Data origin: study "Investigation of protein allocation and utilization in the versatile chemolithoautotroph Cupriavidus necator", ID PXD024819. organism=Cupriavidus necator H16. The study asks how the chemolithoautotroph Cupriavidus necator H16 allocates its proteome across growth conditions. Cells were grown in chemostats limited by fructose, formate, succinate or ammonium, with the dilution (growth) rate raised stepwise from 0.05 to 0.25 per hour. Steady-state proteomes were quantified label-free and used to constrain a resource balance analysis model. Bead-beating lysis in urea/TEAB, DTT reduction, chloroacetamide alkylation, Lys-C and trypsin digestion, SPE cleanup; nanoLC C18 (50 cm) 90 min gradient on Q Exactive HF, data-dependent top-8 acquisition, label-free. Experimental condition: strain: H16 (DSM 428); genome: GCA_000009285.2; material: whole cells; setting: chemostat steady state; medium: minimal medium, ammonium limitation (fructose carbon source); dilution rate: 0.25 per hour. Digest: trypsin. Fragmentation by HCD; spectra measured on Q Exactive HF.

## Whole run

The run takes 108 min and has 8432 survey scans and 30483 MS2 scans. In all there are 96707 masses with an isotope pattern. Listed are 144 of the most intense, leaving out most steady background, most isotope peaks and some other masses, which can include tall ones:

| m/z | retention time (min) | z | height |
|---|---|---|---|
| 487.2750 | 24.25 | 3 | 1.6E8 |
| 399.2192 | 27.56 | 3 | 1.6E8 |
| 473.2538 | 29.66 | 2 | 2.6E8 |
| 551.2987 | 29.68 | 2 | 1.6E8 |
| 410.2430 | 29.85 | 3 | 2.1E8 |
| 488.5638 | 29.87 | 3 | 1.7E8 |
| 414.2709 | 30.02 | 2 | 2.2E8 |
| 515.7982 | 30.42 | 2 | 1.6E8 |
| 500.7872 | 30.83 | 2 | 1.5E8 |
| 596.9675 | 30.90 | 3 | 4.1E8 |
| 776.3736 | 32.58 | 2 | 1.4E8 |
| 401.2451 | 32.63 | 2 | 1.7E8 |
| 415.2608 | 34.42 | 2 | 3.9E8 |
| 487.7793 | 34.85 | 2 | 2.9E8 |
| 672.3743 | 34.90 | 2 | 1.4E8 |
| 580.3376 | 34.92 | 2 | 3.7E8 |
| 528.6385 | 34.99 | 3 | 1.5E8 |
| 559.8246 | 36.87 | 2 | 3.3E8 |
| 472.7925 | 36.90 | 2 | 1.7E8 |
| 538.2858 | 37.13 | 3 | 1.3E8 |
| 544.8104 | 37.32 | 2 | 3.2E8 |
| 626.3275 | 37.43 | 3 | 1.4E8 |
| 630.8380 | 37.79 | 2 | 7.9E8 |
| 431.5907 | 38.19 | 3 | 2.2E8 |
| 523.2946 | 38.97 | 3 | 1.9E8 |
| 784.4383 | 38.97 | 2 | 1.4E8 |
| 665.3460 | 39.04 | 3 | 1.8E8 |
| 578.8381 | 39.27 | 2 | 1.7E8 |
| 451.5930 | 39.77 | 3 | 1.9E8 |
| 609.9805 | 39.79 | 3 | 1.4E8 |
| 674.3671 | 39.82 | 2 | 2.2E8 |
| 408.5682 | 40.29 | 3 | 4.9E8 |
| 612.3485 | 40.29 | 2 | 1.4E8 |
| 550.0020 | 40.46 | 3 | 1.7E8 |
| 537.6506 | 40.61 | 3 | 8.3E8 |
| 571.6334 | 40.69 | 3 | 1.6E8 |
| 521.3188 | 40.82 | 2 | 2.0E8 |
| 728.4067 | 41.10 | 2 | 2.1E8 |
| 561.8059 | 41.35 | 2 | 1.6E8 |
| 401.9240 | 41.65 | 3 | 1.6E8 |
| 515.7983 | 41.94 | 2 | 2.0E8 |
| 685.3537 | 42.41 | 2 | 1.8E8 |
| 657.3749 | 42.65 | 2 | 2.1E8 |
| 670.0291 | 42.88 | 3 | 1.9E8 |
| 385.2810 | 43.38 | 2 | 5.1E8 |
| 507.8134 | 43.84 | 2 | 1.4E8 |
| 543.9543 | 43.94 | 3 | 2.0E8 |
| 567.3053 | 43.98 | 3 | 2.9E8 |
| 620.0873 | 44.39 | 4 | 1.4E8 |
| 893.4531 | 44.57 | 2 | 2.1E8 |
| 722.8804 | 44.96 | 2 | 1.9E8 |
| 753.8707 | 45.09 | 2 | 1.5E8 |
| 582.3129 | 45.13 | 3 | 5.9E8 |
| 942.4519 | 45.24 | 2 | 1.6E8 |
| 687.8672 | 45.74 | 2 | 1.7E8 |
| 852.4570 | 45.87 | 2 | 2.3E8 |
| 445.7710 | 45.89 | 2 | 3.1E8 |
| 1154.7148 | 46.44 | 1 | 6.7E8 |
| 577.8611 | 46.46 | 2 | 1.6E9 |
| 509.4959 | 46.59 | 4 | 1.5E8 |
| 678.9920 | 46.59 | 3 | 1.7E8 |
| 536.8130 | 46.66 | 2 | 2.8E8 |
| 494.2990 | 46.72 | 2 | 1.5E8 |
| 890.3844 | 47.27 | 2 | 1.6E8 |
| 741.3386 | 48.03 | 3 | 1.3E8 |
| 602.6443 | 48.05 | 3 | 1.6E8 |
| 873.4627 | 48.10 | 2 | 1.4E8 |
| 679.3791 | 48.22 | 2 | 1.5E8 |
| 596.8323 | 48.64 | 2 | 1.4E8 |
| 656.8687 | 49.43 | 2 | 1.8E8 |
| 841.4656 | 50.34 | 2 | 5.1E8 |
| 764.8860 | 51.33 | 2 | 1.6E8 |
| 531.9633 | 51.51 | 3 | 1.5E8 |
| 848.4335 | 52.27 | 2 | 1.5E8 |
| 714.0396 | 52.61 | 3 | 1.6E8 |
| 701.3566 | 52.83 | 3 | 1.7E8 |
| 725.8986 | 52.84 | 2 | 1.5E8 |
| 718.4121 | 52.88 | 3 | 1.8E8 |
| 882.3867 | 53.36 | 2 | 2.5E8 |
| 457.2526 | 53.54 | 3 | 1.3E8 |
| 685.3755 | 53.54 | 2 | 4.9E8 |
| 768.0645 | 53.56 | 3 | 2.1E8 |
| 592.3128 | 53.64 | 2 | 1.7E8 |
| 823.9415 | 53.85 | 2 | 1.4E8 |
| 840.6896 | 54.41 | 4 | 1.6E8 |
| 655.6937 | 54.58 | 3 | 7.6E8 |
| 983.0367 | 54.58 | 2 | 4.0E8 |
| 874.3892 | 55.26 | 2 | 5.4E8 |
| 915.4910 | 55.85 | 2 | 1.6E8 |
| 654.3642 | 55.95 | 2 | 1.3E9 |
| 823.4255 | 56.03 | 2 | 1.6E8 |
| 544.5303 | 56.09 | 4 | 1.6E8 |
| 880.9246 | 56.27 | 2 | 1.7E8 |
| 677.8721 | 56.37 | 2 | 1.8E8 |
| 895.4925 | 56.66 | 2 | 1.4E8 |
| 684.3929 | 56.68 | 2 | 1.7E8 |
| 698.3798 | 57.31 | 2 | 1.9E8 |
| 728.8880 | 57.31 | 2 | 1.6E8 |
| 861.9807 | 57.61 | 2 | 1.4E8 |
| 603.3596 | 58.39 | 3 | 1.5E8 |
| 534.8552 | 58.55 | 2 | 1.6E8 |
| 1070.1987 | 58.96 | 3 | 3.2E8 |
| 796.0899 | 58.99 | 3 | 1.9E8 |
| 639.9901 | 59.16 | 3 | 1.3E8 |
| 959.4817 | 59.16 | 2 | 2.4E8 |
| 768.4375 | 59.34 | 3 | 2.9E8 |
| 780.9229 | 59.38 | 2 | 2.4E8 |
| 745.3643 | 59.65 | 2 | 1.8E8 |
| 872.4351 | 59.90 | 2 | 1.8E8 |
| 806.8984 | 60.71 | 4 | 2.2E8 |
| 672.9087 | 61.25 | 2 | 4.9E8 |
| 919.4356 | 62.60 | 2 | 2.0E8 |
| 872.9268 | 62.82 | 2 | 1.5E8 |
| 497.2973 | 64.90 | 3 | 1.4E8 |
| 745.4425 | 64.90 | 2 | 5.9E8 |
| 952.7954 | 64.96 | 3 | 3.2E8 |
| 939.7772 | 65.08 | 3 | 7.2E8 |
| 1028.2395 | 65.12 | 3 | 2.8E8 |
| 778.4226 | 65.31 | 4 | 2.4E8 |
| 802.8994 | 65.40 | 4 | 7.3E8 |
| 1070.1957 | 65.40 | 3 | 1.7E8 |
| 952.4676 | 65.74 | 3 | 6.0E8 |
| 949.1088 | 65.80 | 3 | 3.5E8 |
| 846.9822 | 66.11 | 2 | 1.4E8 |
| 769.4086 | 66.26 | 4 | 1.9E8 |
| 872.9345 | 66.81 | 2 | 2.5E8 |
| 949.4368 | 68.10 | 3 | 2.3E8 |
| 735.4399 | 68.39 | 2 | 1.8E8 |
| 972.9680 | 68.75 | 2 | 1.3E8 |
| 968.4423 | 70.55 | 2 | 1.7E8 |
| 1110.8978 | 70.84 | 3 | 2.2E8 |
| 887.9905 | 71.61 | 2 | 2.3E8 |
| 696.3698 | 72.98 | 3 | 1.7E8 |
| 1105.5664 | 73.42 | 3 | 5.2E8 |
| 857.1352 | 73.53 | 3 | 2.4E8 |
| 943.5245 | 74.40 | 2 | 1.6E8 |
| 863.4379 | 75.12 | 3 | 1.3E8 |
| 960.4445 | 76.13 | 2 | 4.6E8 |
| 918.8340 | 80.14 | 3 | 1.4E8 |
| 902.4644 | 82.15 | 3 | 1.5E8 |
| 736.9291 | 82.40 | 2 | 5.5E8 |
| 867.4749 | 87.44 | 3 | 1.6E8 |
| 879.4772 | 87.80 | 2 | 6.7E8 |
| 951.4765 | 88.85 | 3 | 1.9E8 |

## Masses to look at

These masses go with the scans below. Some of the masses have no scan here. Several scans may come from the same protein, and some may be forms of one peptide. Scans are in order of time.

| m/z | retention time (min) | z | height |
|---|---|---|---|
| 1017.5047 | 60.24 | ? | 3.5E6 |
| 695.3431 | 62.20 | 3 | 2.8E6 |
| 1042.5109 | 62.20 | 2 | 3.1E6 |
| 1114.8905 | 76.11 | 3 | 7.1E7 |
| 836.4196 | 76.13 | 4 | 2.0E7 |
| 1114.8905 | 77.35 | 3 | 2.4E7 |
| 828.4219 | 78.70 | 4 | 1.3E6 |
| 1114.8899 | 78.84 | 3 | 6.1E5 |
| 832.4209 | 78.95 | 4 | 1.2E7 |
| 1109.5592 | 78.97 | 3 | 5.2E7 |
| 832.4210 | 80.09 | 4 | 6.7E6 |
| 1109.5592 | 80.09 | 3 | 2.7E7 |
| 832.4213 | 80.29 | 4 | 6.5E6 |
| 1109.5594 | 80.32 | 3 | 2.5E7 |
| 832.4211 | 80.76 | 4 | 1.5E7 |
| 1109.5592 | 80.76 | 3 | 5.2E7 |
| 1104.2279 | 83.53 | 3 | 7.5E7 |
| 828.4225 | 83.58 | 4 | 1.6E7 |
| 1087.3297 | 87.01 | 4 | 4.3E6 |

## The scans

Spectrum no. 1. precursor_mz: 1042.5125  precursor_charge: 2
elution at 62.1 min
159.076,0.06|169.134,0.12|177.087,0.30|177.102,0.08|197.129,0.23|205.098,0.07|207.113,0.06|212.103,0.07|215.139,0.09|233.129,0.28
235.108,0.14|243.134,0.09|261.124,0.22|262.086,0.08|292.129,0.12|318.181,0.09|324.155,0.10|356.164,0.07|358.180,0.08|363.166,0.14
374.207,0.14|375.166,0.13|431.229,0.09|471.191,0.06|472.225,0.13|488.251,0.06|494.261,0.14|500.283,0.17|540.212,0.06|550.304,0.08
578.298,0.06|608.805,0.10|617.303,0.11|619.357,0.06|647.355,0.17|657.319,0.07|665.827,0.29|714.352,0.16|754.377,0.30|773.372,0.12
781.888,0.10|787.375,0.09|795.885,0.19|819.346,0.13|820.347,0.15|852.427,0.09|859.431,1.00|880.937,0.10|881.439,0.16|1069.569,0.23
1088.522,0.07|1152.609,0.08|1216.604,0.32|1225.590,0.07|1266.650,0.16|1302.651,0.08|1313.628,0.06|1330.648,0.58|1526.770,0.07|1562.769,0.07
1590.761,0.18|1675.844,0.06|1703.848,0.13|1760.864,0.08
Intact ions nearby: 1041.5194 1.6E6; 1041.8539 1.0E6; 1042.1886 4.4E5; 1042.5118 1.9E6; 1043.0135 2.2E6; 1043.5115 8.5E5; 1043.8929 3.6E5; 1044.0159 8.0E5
Possible sequences:
  IETRFPDPLM[+15.9949]NPYLGFSA, 99%
Fragment annotation: {"y2-H2O": 159.076, "y2": 177.087, "internal GF-CO": 177.102, "internal GF": 205.098, "internal FS-CO": 207.113, "internal NP": 212.103, "a2": 215.139, "internal PY-CO": 233.129, "internal FS": 235.108, "b2": 243.134, "internal PY": 261.124, "internal M[+15.9949]N": 262.086, "internal GFS": 292.129, "internal LGF": 318.181, "y3": 324.155, "internal PLM[+15.9949]": 358.180, "y4-H2O": 363.166, "internal PYL": 374.207, "internal NPY": 375.166, "internal PYLG": 431.229, "internal PLM[+15.9949]N": 472.225, "internal NPYL": 488.251, "y5": 494.261, "b4": 500.283, "internal PYLGF": 578.298, "b10++": 608.805, "a5": 619.357, "b5": 647.355, "y6": 657.319, "b11++": 665.827, "b12++": 714.352, "y7": 754.377, "b13-NH3++": 787.375, "b13++": 795.885, "b14++": 852.427, "b7": 859.431, "b15++": 880.937, "b15++ isotope": 881.439, "b9": 1069.569, "b10-CH4SO": 1152.609, "b10": 1216.604, "y11": 1225.590, "b11-CH4SO": 1266.650, "a11": 1302.651, "b11-NH3": 1313.628, "b11": 1330.648, "b13-CH4SO": 1526.770, "a13": 1562.769, "b13": 1590.761, "a14": 1675.844, "b14": 1703.848, "b15": 1760.864}

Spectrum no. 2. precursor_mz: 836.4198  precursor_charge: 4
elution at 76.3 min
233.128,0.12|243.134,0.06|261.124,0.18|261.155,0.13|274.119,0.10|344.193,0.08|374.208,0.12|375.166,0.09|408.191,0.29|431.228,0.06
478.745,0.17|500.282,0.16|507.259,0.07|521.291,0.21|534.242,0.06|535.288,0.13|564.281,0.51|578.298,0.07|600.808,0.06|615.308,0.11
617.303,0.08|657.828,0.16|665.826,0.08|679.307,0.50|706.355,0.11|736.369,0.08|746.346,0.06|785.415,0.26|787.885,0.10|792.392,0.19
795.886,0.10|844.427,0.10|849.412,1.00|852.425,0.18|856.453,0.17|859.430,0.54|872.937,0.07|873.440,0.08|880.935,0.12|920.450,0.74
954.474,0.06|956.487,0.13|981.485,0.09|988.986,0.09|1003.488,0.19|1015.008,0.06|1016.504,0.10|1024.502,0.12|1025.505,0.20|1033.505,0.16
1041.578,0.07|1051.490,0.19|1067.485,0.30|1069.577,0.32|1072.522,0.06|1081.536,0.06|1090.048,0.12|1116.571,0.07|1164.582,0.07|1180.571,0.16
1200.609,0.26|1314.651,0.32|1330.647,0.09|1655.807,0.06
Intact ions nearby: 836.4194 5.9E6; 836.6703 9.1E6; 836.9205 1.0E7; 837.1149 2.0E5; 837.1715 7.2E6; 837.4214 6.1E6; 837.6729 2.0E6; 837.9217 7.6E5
Compared with scan 1, this peptide measures about 1258.64 Da heavier. Recurring here: that scan's b2, b4 and b7.
Possible sequences:
  IETRFPDPLMNPYLGFSALLM[+15.9949]AGLDGVM[+15.9949]NK, 99%
Fragment annotation: {"internal PY-CO": 233.128, "b2": 243.134, "internal PY": 261.124, "y2": 261.155, "y3-CH4SO": 344.193, "internal PYL": 374.208, "internal NPY": 375.166, "y3": 408.191, "internal PYLG": 431.228, "b8++": 478.745, "b4": 500.282, "y4": 507.259, "y10++": 534.242, "b9++": 535.288, "y5": 564.281, "internal PYLGF": 578.298, "b10++": 600.808, "y6-CH4SO": 615.308, "b11++": 657.828, "y6": 679.307, "b12++": 706.355, "y8-CH4SO": 785.415, "b13++": 787.885, "y7": 792.392, "b14++": 844.427, "y8": 849.412, "y9-CH4SO": 856.453, "b7": 859.430, "b15++": 872.937, "b15++ isotope": 873.440, "y9": 920.450, "b8": 956.487, "b17-NH3++": 981.485, "y10-CH4SO": 1003.488, "y19++": 1015.008, "b18-H2O++": 1016.504, "b18++": 1025.505, "y10": 1067.485, "y11-CH4SO": 1116.571, "y11": 1180.571, "b10": 1200.609, "b11": 1314.651, "y16": 1655.807}

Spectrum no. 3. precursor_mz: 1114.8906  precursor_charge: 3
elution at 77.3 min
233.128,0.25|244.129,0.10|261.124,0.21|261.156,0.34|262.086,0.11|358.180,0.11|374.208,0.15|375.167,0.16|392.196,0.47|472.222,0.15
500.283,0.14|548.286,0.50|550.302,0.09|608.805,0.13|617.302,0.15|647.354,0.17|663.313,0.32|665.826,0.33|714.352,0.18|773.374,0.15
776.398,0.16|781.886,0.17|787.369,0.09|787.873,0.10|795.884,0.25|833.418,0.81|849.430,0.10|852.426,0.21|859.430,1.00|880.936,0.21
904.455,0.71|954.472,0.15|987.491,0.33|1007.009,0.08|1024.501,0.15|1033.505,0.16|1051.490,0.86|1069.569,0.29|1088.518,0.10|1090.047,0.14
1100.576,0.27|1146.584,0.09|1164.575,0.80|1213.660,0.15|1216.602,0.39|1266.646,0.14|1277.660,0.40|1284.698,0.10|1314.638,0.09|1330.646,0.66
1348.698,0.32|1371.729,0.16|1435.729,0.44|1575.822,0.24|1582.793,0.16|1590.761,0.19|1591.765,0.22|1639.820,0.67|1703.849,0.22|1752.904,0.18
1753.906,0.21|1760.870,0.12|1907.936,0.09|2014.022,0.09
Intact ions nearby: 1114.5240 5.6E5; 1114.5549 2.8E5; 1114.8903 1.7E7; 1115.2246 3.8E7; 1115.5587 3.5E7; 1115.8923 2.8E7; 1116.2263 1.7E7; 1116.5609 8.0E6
Same neutral mass as scan 2, at another charge. A modification may sit on another residue here, which would move the fragments between the two sites. Shared peaks include scan 2's b4, b7 and y2.
Possible sequences:
  IETRFPDPLM[+15.9949]NPYLGFSALLM[+15.9949]AGLDGVMNK, 99%
Fragment annotation: {"internal PY-CO": 233.128, "y2-NH3": 244.129, "internal PY": 261.124, "y2": 261.156, "internal M[+15.9949]N": 262.086, "internal PLM[+15.9949]": 358.180, "internal PYL": 374.208, "y3-NH3": 375.167, "y3": 392.196, "internal PLM[+15.9949]N": 472.222, "b4": 500.283, "y5": 548.286, "b10++": 608.805, "b5": 647.354, "y6": 663.313, "b11++": 665.826, "b12++": 714.352, "y7": 776.398, "b13-NH3++": 787.369, "b13-NH3++ isotope": 787.873, "b13++": 795.884, "y8": 833.418, "b14++": 852.426, "b7": 859.430, "b15++": 880.936, "y9": 904.455, "b16++": 954.472, "y10-CH4SO": 987.491, "y19++": 1007.009, "b18-H2O++": 1024.501, "b18++": 1033.505, "y10": 1051.490, "b9": 1069.569, "b19++": 1090.047, "y11-CH4SO": 1100.576, "b20++": 1146.584, "y11": 1164.575, "y12-CH4SO": 1213.660, "b10": 1216.602, "b11-CH4SO": 1266.646, "y12": 1277.660, "y13-CH4SO": 1284.698, "b11": 1330.646, "y13": 1348.698, "y14-CH4SO": 1371.729, "y14": 1435.729, "y16-CH4SO": 1575.822, "y15": 1582.793, "b13": 1590.761, "b13 isotope": 1591.765, "y16": 1639.820, "b14": 1703.849, "y17": 1752.904, "y17 isotope": 1753.906, "b15": 1760.870, "b16": 1907.936}

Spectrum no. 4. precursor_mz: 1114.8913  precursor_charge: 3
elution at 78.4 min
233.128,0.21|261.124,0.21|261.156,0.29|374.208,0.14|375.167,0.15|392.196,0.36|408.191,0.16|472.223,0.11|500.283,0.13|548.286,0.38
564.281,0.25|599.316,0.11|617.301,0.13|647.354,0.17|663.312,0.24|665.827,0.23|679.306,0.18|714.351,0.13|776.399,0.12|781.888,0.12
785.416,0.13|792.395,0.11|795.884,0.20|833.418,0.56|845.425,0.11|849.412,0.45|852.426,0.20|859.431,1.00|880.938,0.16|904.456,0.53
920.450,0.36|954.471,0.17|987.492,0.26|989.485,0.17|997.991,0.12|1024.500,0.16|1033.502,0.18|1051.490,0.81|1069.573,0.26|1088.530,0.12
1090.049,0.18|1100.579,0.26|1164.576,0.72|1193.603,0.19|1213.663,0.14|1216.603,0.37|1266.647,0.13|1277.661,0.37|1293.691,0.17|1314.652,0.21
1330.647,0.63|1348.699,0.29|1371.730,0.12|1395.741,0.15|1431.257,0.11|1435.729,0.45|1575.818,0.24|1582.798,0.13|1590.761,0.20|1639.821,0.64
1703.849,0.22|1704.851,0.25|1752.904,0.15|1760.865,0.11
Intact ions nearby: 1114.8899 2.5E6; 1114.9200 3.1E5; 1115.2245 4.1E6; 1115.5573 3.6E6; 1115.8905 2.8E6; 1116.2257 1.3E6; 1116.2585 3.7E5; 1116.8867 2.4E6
The same neutral mass as scan 2, at another charge, but 2 min later. A modification may sit on another residue here, which would move the fragments between the two sites. The peaks in common include scan 2's b4, b7 and y2.
Possible sequences:
  IETRFPDPLM[+15.9949]NPYLGFSALLM[+15.9949]AGLDGVMNK, 80%
  IETRFPDPLM[+15.9949]NPYLGFSALLMAGLDGVM[+15.9949]NK, 20%
Positional isomers that this scan does not fully resolve.
Fragment annotation (top candidate): {"internal PY-CO": 233.128, "internal PY": 261.124, "y2": 261.156, "internal PYL": 374.208, "y3-NH3": 375.167, "y3": 392.196, "internal PLM[+15.9949]N": 472.223, "b4": 500.283, "y5": 548.286, "b5": 647.354, "y6": 663.312, "b11++": 665.827, "b12++": 714.351, "y7": 776.399, "b13++": 795.884, "y8": 833.418, "b14++": 852.426, "b7": 859.431, "b15++": 880.938, "y9": 904.456, "b16++": 954.471, "y10-CH4SO": 987.492, "b17++": 997.991, "b18-H2O++": 1024.500, "b18++": 1033.502, "y10": 1051.490, "b9": 1069.573, "b19++": 1090.049, "y11-CH4SO": 1100.579, "y11": 1164.576, "y12-CH4SO": 1213.663, "b10": 1216.603, "b11-CH4SO": 1266.647, "y12": 1277.661, "b11": 1330.647, "y13": 1348.699, "y14-CH4SO": 1371.730, "y14": 1435.729, "y16-CH4SO": 1575.818, "y15": 1582.798, "b13": 1590.761, "y16": 1639.821, "b14": 1703.849, "b14 isotope": 1704.851, "y17": 1752.904, "b15": 1760.865}

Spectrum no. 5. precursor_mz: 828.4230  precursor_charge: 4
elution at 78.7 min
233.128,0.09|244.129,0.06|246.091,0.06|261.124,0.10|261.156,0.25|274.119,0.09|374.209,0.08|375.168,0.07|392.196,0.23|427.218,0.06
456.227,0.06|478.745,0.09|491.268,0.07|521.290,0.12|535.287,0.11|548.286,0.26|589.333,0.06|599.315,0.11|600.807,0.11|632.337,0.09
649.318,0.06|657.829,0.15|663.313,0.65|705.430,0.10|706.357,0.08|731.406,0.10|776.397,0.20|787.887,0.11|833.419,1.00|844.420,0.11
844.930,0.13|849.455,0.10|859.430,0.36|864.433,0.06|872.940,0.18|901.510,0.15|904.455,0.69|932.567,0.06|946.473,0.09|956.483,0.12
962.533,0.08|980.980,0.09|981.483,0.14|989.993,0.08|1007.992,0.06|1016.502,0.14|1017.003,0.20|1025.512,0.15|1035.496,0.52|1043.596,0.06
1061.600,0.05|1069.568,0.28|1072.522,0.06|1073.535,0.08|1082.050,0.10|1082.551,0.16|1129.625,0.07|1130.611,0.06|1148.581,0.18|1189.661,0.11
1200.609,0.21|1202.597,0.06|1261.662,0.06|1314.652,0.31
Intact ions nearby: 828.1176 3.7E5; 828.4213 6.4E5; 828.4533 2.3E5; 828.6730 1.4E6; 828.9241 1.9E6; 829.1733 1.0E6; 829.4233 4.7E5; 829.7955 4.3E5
Against scan 3, this peptide measures about 31.99 Da lighter. Recurring here: that scan's b9, y2, y3, y5, y6, y7, y8 and y9.
Possible sequences:
  IETRFPDPLMNPYLGFSALLMAGLDGVMNK, 99%
Fragment annotation: {"internal PY-CO": 233.128, "y2-NH3": 244.129, "internal MN": 246.091, "internal PY": 261.124, "y2": 261.156, "internal PYL": 374.209, "y3-NH3": 375.168, "y3": 392.196, "internal PLMN": 456.227, "b8++": 478.745, "y4": 491.268, "b9++": 535.287, "y5": 548.286, "b10++": 600.807, "b11-NH3++": 649.318, "b11++": 657.829, "y6": 663.313, "b12++": 706.357, "y7": 776.397, "b13++": 787.887, "y8": 833.419, "b7": 859.430, "b15-NH3++": 864.433, "b15++": 872.940, "y9": 904.455, "b16++": 946.473, "b8": 956.483, "b17-H2O++": 980.980, "b17-NH3++": 981.483, "b17++": 989.993, "b18-H2O++": 1016.502, "b18-NH3++": 1017.003, "b18++": 1025.512, "y10": 1035.496, "b9": 1069.568, "b19-NH3++": 1073.535, "b19++": 1082.050, "b19++ isotope": 1082.551, "y11": 1148.581, "b10": 1200.609, "y12": 1261.662, "b11": 1314.652}

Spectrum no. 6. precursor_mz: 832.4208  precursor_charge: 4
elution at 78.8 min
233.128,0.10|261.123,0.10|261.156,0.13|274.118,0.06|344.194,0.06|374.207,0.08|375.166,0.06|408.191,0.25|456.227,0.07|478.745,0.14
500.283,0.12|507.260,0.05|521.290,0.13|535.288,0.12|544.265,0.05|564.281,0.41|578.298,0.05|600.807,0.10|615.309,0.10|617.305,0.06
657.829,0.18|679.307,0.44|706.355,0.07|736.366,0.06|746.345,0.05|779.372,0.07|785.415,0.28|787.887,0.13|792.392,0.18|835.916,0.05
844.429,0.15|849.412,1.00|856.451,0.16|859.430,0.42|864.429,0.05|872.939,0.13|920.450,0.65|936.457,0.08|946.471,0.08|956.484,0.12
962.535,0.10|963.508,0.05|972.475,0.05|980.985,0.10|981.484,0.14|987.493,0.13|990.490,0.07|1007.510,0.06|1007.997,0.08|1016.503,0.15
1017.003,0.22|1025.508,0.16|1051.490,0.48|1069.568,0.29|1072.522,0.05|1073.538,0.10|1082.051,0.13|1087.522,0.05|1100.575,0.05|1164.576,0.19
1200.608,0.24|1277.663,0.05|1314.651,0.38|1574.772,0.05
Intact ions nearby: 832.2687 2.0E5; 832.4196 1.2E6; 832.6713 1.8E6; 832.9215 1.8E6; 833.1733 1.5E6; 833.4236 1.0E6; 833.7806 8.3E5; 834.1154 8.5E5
Compared with scan 3, this peptide measures about 16.00 Da lighter. The peaks in common include scan 3's b4, b7, b9, y2, y10, y11 and y12. Moved by the same mass, divided by the ion's charge: scan 3's b10 to 1200.608, b10++ to 600.807, b11 to 1314.651, b11++ to 657.829, b12++ to 706.355.
Possible sequences:
  IETRFPDPLMNPYLGFSALLMAGLDGVM[+15.9949]NK, 99%
Fragment annotation: {"internal PY-CO": 233.128, "internal PY": 261.123, "y2": 261.156, "y3-CH4SO": 344.194, "internal PYL": 374.207, "internal NPY": 375.166, "y3": 408.191, "internal PLMN": 456.227, "b8++": 478.745, "b4": 500.283, "y4": 507.260, "b9++": 535.288, "y5": 564.281, "internal PYLGF": 578.298, "b10++": 600.807, "y6-CH4SO": 615.309, "b11++": 657.829, "y6": 679.307, "b12++": 706.355, "b13-NH3++": 779.372, "y8-CH4SO": 785.415, "b13++": 787.887, "y7": 792.392, "b14-NH3++": 835.916, "b14++": 844.429, "y8": 849.412, "y9-CH4SO": 856.451, "b7": 859.430, "b15-NH3++": 864.429, "b15++": 872.939, "y9": 920.450, "b16++": 946.471, "b8": 956.484, "b17-H2O++": 980.985, "b17-NH3++": 981.484, "y10-CH4SO": 987.493, "b18-H2O++": 1016.503, "b18-NH3++": 1017.003, "b18++": 1025.508, "y10": 1051.490, "b9": 1069.568, "b19-NH3++": 1073.538, "b19++": 1082.051, "y11-CH4SO": 1100.575, "y11": 1164.576, "b10": 1200.608, "y12": 1277.663, "b11": 1314.651, "b13": 1574.772}

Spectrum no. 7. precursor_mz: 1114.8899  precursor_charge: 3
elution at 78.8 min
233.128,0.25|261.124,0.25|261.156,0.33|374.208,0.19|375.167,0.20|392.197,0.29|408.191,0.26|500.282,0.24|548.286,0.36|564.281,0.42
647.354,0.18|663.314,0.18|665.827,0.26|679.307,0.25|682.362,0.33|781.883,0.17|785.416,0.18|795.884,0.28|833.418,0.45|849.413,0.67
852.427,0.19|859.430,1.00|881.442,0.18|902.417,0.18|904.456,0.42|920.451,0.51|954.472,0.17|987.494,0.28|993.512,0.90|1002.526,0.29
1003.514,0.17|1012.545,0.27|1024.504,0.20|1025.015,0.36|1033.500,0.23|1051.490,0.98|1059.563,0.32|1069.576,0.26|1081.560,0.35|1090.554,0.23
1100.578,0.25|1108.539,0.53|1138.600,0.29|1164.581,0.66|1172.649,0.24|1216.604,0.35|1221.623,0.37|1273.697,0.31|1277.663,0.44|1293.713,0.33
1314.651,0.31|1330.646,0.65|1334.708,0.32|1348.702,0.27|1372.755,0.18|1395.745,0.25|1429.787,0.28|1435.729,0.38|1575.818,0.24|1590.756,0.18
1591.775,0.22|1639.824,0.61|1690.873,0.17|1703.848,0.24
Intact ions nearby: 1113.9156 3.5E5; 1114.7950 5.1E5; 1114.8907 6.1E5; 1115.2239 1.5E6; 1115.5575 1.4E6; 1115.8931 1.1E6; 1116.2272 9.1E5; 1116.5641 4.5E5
Same precursor as scan 3, but 2 min later. A modification may sit on another residue here, which would move the fragments between the two sites. Recurring here: scan 3's b18++, y2, y10, y11, y12, y13, y14 and y16.
Possible sequences:
  IETRFPDPLM[+15.9949]NPYLGFSALLMAGLDGVM[+15.9949]NK, 55%
  IETRFPDPLM[+15.9949]NPYLGFSALLM[+15.9949]AGLDGVMNK, 45%
Positional isomers that this scan does not fully resolve.
Fragment annotation (top candidate): {"internal PY-CO": 233.128, "internal PY": 261.124, "y2": 261.156, "internal PYL": 374.208, "internal LM[+15.9949]N": 375.167, "y3": 408.191, "b4": 500.282, "y5": 564.281, "b5": 647.354, "b11++": 665.827, "y6": 679.307, "y8-CH4SO": 785.416, "b13++": 795.884, "y8": 849.413, "b14++": 852.427, "b7": 859.430, "y9": 920.451, "b16++": 954.472, "y10-CH4SO": 987.494, "b18-H2O++": 1024.504, "b18++": 1033.500, "y10": 1051.490, "b9": 1069.576, "y11-CH4SO": 1100.578, "y11": 1164.581, "b10": 1216.604, "y12": 1277.663, "b11": 1330.646, "y13": 1348.702, "y14": 1435.729, "y16-CH4SO": 1575.818, "b13": 1590.756, "y16": 1639.824, "b14": 1703.848}

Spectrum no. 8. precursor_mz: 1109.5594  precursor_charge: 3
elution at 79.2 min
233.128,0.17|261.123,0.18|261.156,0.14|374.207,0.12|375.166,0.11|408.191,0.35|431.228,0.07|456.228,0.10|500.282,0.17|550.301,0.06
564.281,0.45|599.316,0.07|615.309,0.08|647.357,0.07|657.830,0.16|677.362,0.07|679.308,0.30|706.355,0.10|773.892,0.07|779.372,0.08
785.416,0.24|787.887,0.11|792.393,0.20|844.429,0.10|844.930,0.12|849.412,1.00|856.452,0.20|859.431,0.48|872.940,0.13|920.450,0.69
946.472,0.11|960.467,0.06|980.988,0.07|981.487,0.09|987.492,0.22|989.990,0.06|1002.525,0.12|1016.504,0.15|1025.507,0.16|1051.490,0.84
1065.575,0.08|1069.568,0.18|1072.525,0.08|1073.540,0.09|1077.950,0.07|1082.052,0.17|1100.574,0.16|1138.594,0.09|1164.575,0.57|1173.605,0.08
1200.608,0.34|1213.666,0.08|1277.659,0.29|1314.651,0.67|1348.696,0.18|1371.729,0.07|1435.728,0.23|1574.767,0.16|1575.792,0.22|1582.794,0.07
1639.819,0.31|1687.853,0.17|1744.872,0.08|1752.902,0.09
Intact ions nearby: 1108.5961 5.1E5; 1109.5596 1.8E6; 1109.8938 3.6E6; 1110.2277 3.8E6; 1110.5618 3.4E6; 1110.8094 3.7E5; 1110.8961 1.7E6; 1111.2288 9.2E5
The same neutral mass as scan 6, in a different charge state and at about the same time. The peaks in common include scan 6's y5, y6, y7, y8, y9, y10, y11 and y12.
Possible sequences:
  IETRFPDPLMNPYLGFSALLMAGLDGVM[+15.9949]NK, 99%
Fragment annotation: {"internal PY-CO": 233.128, "internal PY": 261.123, "y2": 261.156, "internal PYL": 374.207, "internal NPY": 375.166, "y3": 408.191, "internal PYLG": 431.228, "internal PLMN": 456.228, "b4": 500.282, "y5": 564.281, "y6-CH4SO": 615.309, "b5": 647.357, "b11++": 657.830, "y6": 679.308, "b12++": 706.355, "b13-NH3++": 779.372, "y8-CH4SO": 785.416, "b13++": 787.887, "y7": 792.393, "b14++": 844.429, "b14++ isotope": 844.930, "y8": 849.412, "y9-CH4SO": 856.452, "b7": 859.431, "b15++": 872.940, "y9": 920.450, "b16++": 946.472, "b17-H2O++": 980.988, "b17-H2O++ isotope": 981.487, "y10-CH4SO": 987.492, "b17++": 989.990, "b18-H2O++": 1016.504, "b18++": 1025.507, "y10": 1051.490, "b9": 1069.568, "b19-NH3++": 1073.540, "b19++": 1082.052, "y11-CH4SO": 1100.574, "b20++": 1138.594, "y11": 1164.575, "b10": 1200.608, "y12-CH4SO": 1213.666, "y12": 1277.659, "b11": 1314.651, "y13": 1348.696, "y14-CH4SO": 1371.729, "y14": 1435.728, "b13": 1574.767, "y15": 1582.794, "y16": 1639.819, "b14": 1687.853, "b15": 1744.872, "y17": 1752.902}

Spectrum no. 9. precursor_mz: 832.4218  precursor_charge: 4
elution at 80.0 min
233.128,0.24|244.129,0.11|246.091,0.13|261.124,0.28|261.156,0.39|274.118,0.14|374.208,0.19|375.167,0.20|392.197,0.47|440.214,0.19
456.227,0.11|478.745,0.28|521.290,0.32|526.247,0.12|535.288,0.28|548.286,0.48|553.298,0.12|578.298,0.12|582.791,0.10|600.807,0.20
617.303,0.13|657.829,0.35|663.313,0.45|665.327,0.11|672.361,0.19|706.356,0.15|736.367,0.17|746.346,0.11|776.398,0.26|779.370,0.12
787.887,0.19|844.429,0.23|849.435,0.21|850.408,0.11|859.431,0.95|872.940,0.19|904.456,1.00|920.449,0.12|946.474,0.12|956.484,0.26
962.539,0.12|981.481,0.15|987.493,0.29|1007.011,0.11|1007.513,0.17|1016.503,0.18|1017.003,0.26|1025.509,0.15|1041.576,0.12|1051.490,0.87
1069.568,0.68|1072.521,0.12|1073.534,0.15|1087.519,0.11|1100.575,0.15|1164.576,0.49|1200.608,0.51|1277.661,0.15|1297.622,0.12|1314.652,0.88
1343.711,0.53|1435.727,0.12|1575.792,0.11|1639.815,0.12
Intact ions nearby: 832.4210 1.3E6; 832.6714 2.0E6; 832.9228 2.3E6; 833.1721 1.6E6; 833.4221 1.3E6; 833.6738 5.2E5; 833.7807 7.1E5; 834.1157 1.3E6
The same neutral mass as scan 8, in a different charge state. A modification may sit on another residue here, which would move the fragments between the two sites. The peaks in common include that scan's b16++, b18++, y2, y10, y11, y12, y14 and y16.
Possible sequences:
  IETRFPDPLMNPYLGFSALLM[+15.9949]AGLDGVMNK, 99%
Fragment annotation: {"internal PY-CO": 233.128, "y2-NH3": 244.129, "internal MN": 246.091, "internal PY": 261.124, "y2": 261.156, "internal PYL": 374.208, "y3-NH3": 375.167, "y3": 392.197, "internal PLMN": 456.227, "b8++": 478.745, "y10++": 526.247, "b9++": 535.288, "y5": 548.286, "internal PYLGF": 578.298, "y11++": 582.791, "b10++": 600.807, "b11++": 657.829, "y6": 663.313, "internal PYLGFS": 665.327, "b12++": 706.356, "y7": 776.398, "b13-NH3++": 779.370, "b13++": 787.887, "b14++": 844.429, "b7": 859.431, "b15++": 872.940, "y9": 904.456, "b16++": 946.474, "b8": 956.484, "b17-NH3++": 981.481, "y10-CH4SO": 987.493, "y19++": 1007.011, "y19++ isotope": 1007.513, "b18-H2O++": 1016.503, "b18-NH3++": 1017.003, "b18++": 1025.509, "a9": 1041.576, "y10": 1051.490, "b9": 1069.568, "b19-NH3++": 1073.534, "y11-CH4SO": 1100.575, "y11": 1164.576, "b10": 1200.608, "y12": 1277.661, "b11-NH3": 1297.622, "b11": 1314.652, "y14": 1435.727, "y16": 1639.815}

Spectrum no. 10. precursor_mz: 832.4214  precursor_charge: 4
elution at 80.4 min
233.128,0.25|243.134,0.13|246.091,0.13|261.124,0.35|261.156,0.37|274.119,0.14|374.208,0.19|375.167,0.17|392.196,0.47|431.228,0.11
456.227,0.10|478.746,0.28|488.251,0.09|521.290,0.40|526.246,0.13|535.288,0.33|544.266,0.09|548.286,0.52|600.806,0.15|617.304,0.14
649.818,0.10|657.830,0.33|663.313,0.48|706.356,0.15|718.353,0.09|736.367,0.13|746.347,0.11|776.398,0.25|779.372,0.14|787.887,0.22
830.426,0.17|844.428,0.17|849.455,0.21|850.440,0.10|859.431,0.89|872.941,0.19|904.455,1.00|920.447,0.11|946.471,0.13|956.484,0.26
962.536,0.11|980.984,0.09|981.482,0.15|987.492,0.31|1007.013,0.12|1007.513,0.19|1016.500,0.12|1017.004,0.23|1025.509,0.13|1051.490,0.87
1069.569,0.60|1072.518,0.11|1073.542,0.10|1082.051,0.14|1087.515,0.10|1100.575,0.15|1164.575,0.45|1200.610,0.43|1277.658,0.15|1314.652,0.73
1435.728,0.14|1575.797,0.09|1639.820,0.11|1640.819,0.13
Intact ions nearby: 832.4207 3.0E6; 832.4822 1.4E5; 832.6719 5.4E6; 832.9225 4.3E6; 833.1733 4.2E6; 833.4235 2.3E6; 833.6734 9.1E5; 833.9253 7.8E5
The same neutral mass as scan 8, at another charge. A modification may sit on another residue here, which would move the fragments between the two sites. Shared peaks include that scan's b18++, b19++, y2, y10, y11, y12, y14 and y16.
Possible sequences:
  IETRFPDPLMNPYLGFSALLM[+15.9949]AGLDGVMNK, 99%
Fragment annotation: {"internal PY-CO": 233.128, "b2": 243.134, "internal MN": 246.091, "internal PY": 261.124, "y2": 261.156, "internal PYL": 374.208, "y3-NH3": 375.167, "y3": 392.196, "internal PYLG": 431.228, "internal PLMN": 456.227, "b8++": 478.746, "internal NPYL": 488.251, "y10++": 526.246, "b9++": 535.288, "y5": 548.286, "b10++": 600.806, "b11++": 657.830, "y6": 663.313, "b12++": 706.356, "y7": 776.398, "b13-NH3++": 779.372, "b13++": 787.887, "b14++": 844.428, "b7": 859.431, "b15++": 872.941, "y9": 904.455, "b16++": 946.471, "b8": 956.484, "b17-H2O++": 980.984, "b17-NH3++": 981.482, "y10-CH4SO": 987.492, "y19++": 1007.013, "y19++ isotope": 1007.513, "b18-H2O++": 1016.500, "b18-NH3++": 1017.004, "b18++": 1025.509, "y10": 1051.490, "b9": 1069.569, "b19-NH3++": 1073.542, "b19++": 1082.051, "y11-CH4SO": 1100.575, "y11": 1164.575, "b10": 1200.610, "y12": 1277.658, "b11": 1314.652, "y14": 1435.728, "y16": 1639.820, "y16 isotope": 1640.819}

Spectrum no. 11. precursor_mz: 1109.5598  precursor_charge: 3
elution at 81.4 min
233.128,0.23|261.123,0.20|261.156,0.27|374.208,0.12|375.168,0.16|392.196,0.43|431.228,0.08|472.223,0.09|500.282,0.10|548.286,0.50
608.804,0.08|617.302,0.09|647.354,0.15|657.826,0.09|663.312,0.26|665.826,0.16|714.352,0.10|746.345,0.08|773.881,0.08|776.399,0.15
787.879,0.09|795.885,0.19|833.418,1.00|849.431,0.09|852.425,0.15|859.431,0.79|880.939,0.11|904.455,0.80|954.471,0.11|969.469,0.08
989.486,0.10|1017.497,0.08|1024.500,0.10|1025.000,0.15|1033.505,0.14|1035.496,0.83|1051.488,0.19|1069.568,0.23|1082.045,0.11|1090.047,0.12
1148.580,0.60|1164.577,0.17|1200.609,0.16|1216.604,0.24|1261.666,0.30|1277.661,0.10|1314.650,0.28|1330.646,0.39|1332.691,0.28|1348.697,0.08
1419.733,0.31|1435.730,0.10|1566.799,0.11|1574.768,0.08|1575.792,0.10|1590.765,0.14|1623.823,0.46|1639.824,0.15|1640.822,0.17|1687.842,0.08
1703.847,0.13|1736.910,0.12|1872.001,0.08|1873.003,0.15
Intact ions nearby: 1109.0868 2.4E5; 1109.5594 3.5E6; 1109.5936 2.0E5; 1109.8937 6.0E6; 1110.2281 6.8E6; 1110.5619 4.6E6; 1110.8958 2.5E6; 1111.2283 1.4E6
The same neutral mass as scan 9, in a different charge state. A modification may sit on another residue here, which would move the fragments between the two sites. Shared peaks include that scan's b7, b9, y2, y3, y5, y6, y7 and y9.
Possible sequences:
  IETRFPDPLM[+15.9949]NPYLGFSALLMAGLDGVMNK, 99%
Fragment annotation: {"internal PY-CO": 233.128, "internal PY": 261.123, "y2": 261.156, "internal PYL": 374.208, "y3-NH3": 375.168, "y3": 392.196, "internal PYLG": 431.228, "internal PLM[+15.9949]N": 472.223, "b4": 500.282, "y5": 548.286, "b10++": 608.804, "b5": 647.354, "y6": 663.312, "b11++": 665.826, "b12++": 714.352, "y7": 776.399, "b13++": 795.885, "y8": 833.418, "b14++": 852.425, "b7": 859.431, "b15++": 880.939, "y9": 904.455, "b16++": 954.471, "b18-H2O++": 1024.500, "b18-NH3++": 1025.000, "b18++": 1033.505, "y10": 1035.496, "b9": 1069.568, "b19++": 1090.047, "y11": 1148.580, "b10": 1216.604, "y12": 1261.666, "b11": 1330.646, "y13": 1332.691, "y14": 1419.733, "y15": 1566.799, "b13": 1590.765, "y16": 1623.823, "b14": 1703.847, "y17": 1736.910}

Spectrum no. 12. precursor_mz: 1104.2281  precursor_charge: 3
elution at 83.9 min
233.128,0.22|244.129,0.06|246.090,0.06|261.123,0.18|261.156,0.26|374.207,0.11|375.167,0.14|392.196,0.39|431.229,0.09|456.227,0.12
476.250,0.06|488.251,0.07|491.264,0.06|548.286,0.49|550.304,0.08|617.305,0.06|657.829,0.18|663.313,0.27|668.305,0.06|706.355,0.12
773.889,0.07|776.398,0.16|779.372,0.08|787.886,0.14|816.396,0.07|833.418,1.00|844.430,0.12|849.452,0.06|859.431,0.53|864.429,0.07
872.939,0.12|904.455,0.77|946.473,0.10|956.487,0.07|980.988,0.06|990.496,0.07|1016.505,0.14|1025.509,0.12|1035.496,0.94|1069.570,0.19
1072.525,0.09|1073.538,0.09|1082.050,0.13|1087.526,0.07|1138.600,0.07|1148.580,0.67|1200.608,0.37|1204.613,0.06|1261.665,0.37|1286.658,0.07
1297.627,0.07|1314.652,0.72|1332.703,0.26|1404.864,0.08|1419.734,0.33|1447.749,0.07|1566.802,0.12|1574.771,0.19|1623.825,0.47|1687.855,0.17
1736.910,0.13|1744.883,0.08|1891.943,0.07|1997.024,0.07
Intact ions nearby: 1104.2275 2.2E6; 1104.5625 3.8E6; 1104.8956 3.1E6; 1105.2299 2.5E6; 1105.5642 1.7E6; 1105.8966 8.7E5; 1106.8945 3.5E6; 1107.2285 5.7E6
The same neutral mass as scan 5, in a different charge state, but 5 min later. The peaks in common include that scan's y5, y6, y7, y8, y9, y10, y11 and y12.
Possible sequences:
  IETRFPDPLMNPYLGFSALLMAGLDGVMNK, 99%
Fragment annotation: {"internal PY-CO": 233.128, "y2-NH3": 244.129, "internal MN": 246.090, "internal PY": 261.123, "y2": 261.156, "internal PYL": 374.207, "y3-NH3": 375.167, "y3": 392.196, "internal PYLG": 431.229, "internal PLMN": 456.227, "internal NPYL": 488.251, "y4": 491.264, "y5": 548.286, "b11++": 657.829, "y6": 663.313, "internal PDPLMN": 668.305, "b12++": 706.355, "y7": 776.398, "b13-NH3++": 779.372, "b13++": 787.886, "y8-NH3": 816.396, "y8": 833.418, "b14++": 844.430, "b7": 859.431, "b15-NH3++": 864.429, "b15++": 872.939, "y9": 904.455, "b16++": 946.473, "b8": 956.487, "b17-H2O++": 980.988, "y19-NH3++": 990.496, "b18-H2O++": 1016.505, "b18++": 1025.509, "y10": 1035.496, "b9": 1069.570, "b19-NH3++": 1073.538, "b19++": 1082.050, "b20++": 1138.600, "y11": 1148.580, "b10": 1200.608, "y12": 1261.665, "a11": 1286.658, "b11-NH3": 1297.627, "b11": 1314.652, "y13": 1332.703, "y14": 1419.734, "y15": 1566.802, "b13": 1574.771, "y16": 1623.825, "b14": 1687.855, "y17": 1736.910, "b15": 1744.883, "b16": 1891.943, "y19": 1997.024}

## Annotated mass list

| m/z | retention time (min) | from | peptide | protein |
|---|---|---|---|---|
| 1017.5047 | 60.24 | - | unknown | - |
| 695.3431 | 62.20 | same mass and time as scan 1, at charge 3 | IETRFPDPLM[+15.9949]NPYLGFSA | glnA1 |
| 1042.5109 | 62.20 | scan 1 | IETRFPDPLM[+15.9949]NPYLGFSA | glnA1 |
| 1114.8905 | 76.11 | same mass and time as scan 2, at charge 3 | IETRFPDPLMNPYLGFSALLM[+15.9949]AGLDGVM[+15.9949]NK | glnA1 |
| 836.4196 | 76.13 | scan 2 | IETRFPDPLMNPYLGFSALLM[+15.9949]AGLDGVM[+15.9949]NK | glnA1 |
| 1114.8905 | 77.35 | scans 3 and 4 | IETRFPDPLM[+15.9949]NPYLGFSALLM[+15.9949]AGLDGVMNK | glnA1 |
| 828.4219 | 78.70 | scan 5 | IETRFPDPLMNPYLGFSALLMAGLDGVMNK | glnA1 |
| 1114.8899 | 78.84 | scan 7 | IETRFPDPLM[+15.9949]NPYLGFSALLMAGLDGVM[+15.9949]NK (site uncertain) | glnA1 |
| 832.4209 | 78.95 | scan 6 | IETRFPDPLMNPYLGFSALLMAGLDGVM[+15.9949]NK | glnA1 |
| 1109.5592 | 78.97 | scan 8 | IETRFPDPLMNPYLGFSALLMAGLDGVM[+15.9949]NK | glnA1 |
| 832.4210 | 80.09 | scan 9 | IETRFPDPLMNPYLGFSALLM[+15.9949]AGLDGVMNK | glnA1 |
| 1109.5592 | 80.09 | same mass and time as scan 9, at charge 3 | IETRFPDPLMNPYLGFSALLM[+15.9949]AGLDGVMNK | glnA1 |
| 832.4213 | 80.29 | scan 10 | IETRFPDPLMNPYLGFSALLM[+15.9949]AGLDGVMNK | glnA1 |
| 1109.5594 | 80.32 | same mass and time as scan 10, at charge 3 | IETRFPDPLMNPYLGFSALLM[+15.9949]AGLDGVMNK | glnA1 |
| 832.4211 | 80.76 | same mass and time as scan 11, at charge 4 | IETRFPDPLM[+15.9949]NPYLGFSALLMAGLDGVMNK | glnA1 |
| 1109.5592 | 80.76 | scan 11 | IETRFPDPLM[+15.9949]NPYLGFSALLMAGLDGVMNK | glnA1 |
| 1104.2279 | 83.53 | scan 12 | IETRFPDPLMNPYLGFSALLMAGLDGVMNK | glnA1 |
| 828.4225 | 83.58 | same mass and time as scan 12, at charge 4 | IETRFPDPLMNPYLGFSALLMAGLDGVMNK | glnA1 |
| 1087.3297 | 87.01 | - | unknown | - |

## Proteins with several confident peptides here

- Scans 1, 2, 3, 4, 5, 6, 7, 8, 9, 10, 11 and 12: 2 peptides of Glutamine synthetase (glnA1, Q0K990). These scans cover residues 359-388 of its 471 residues.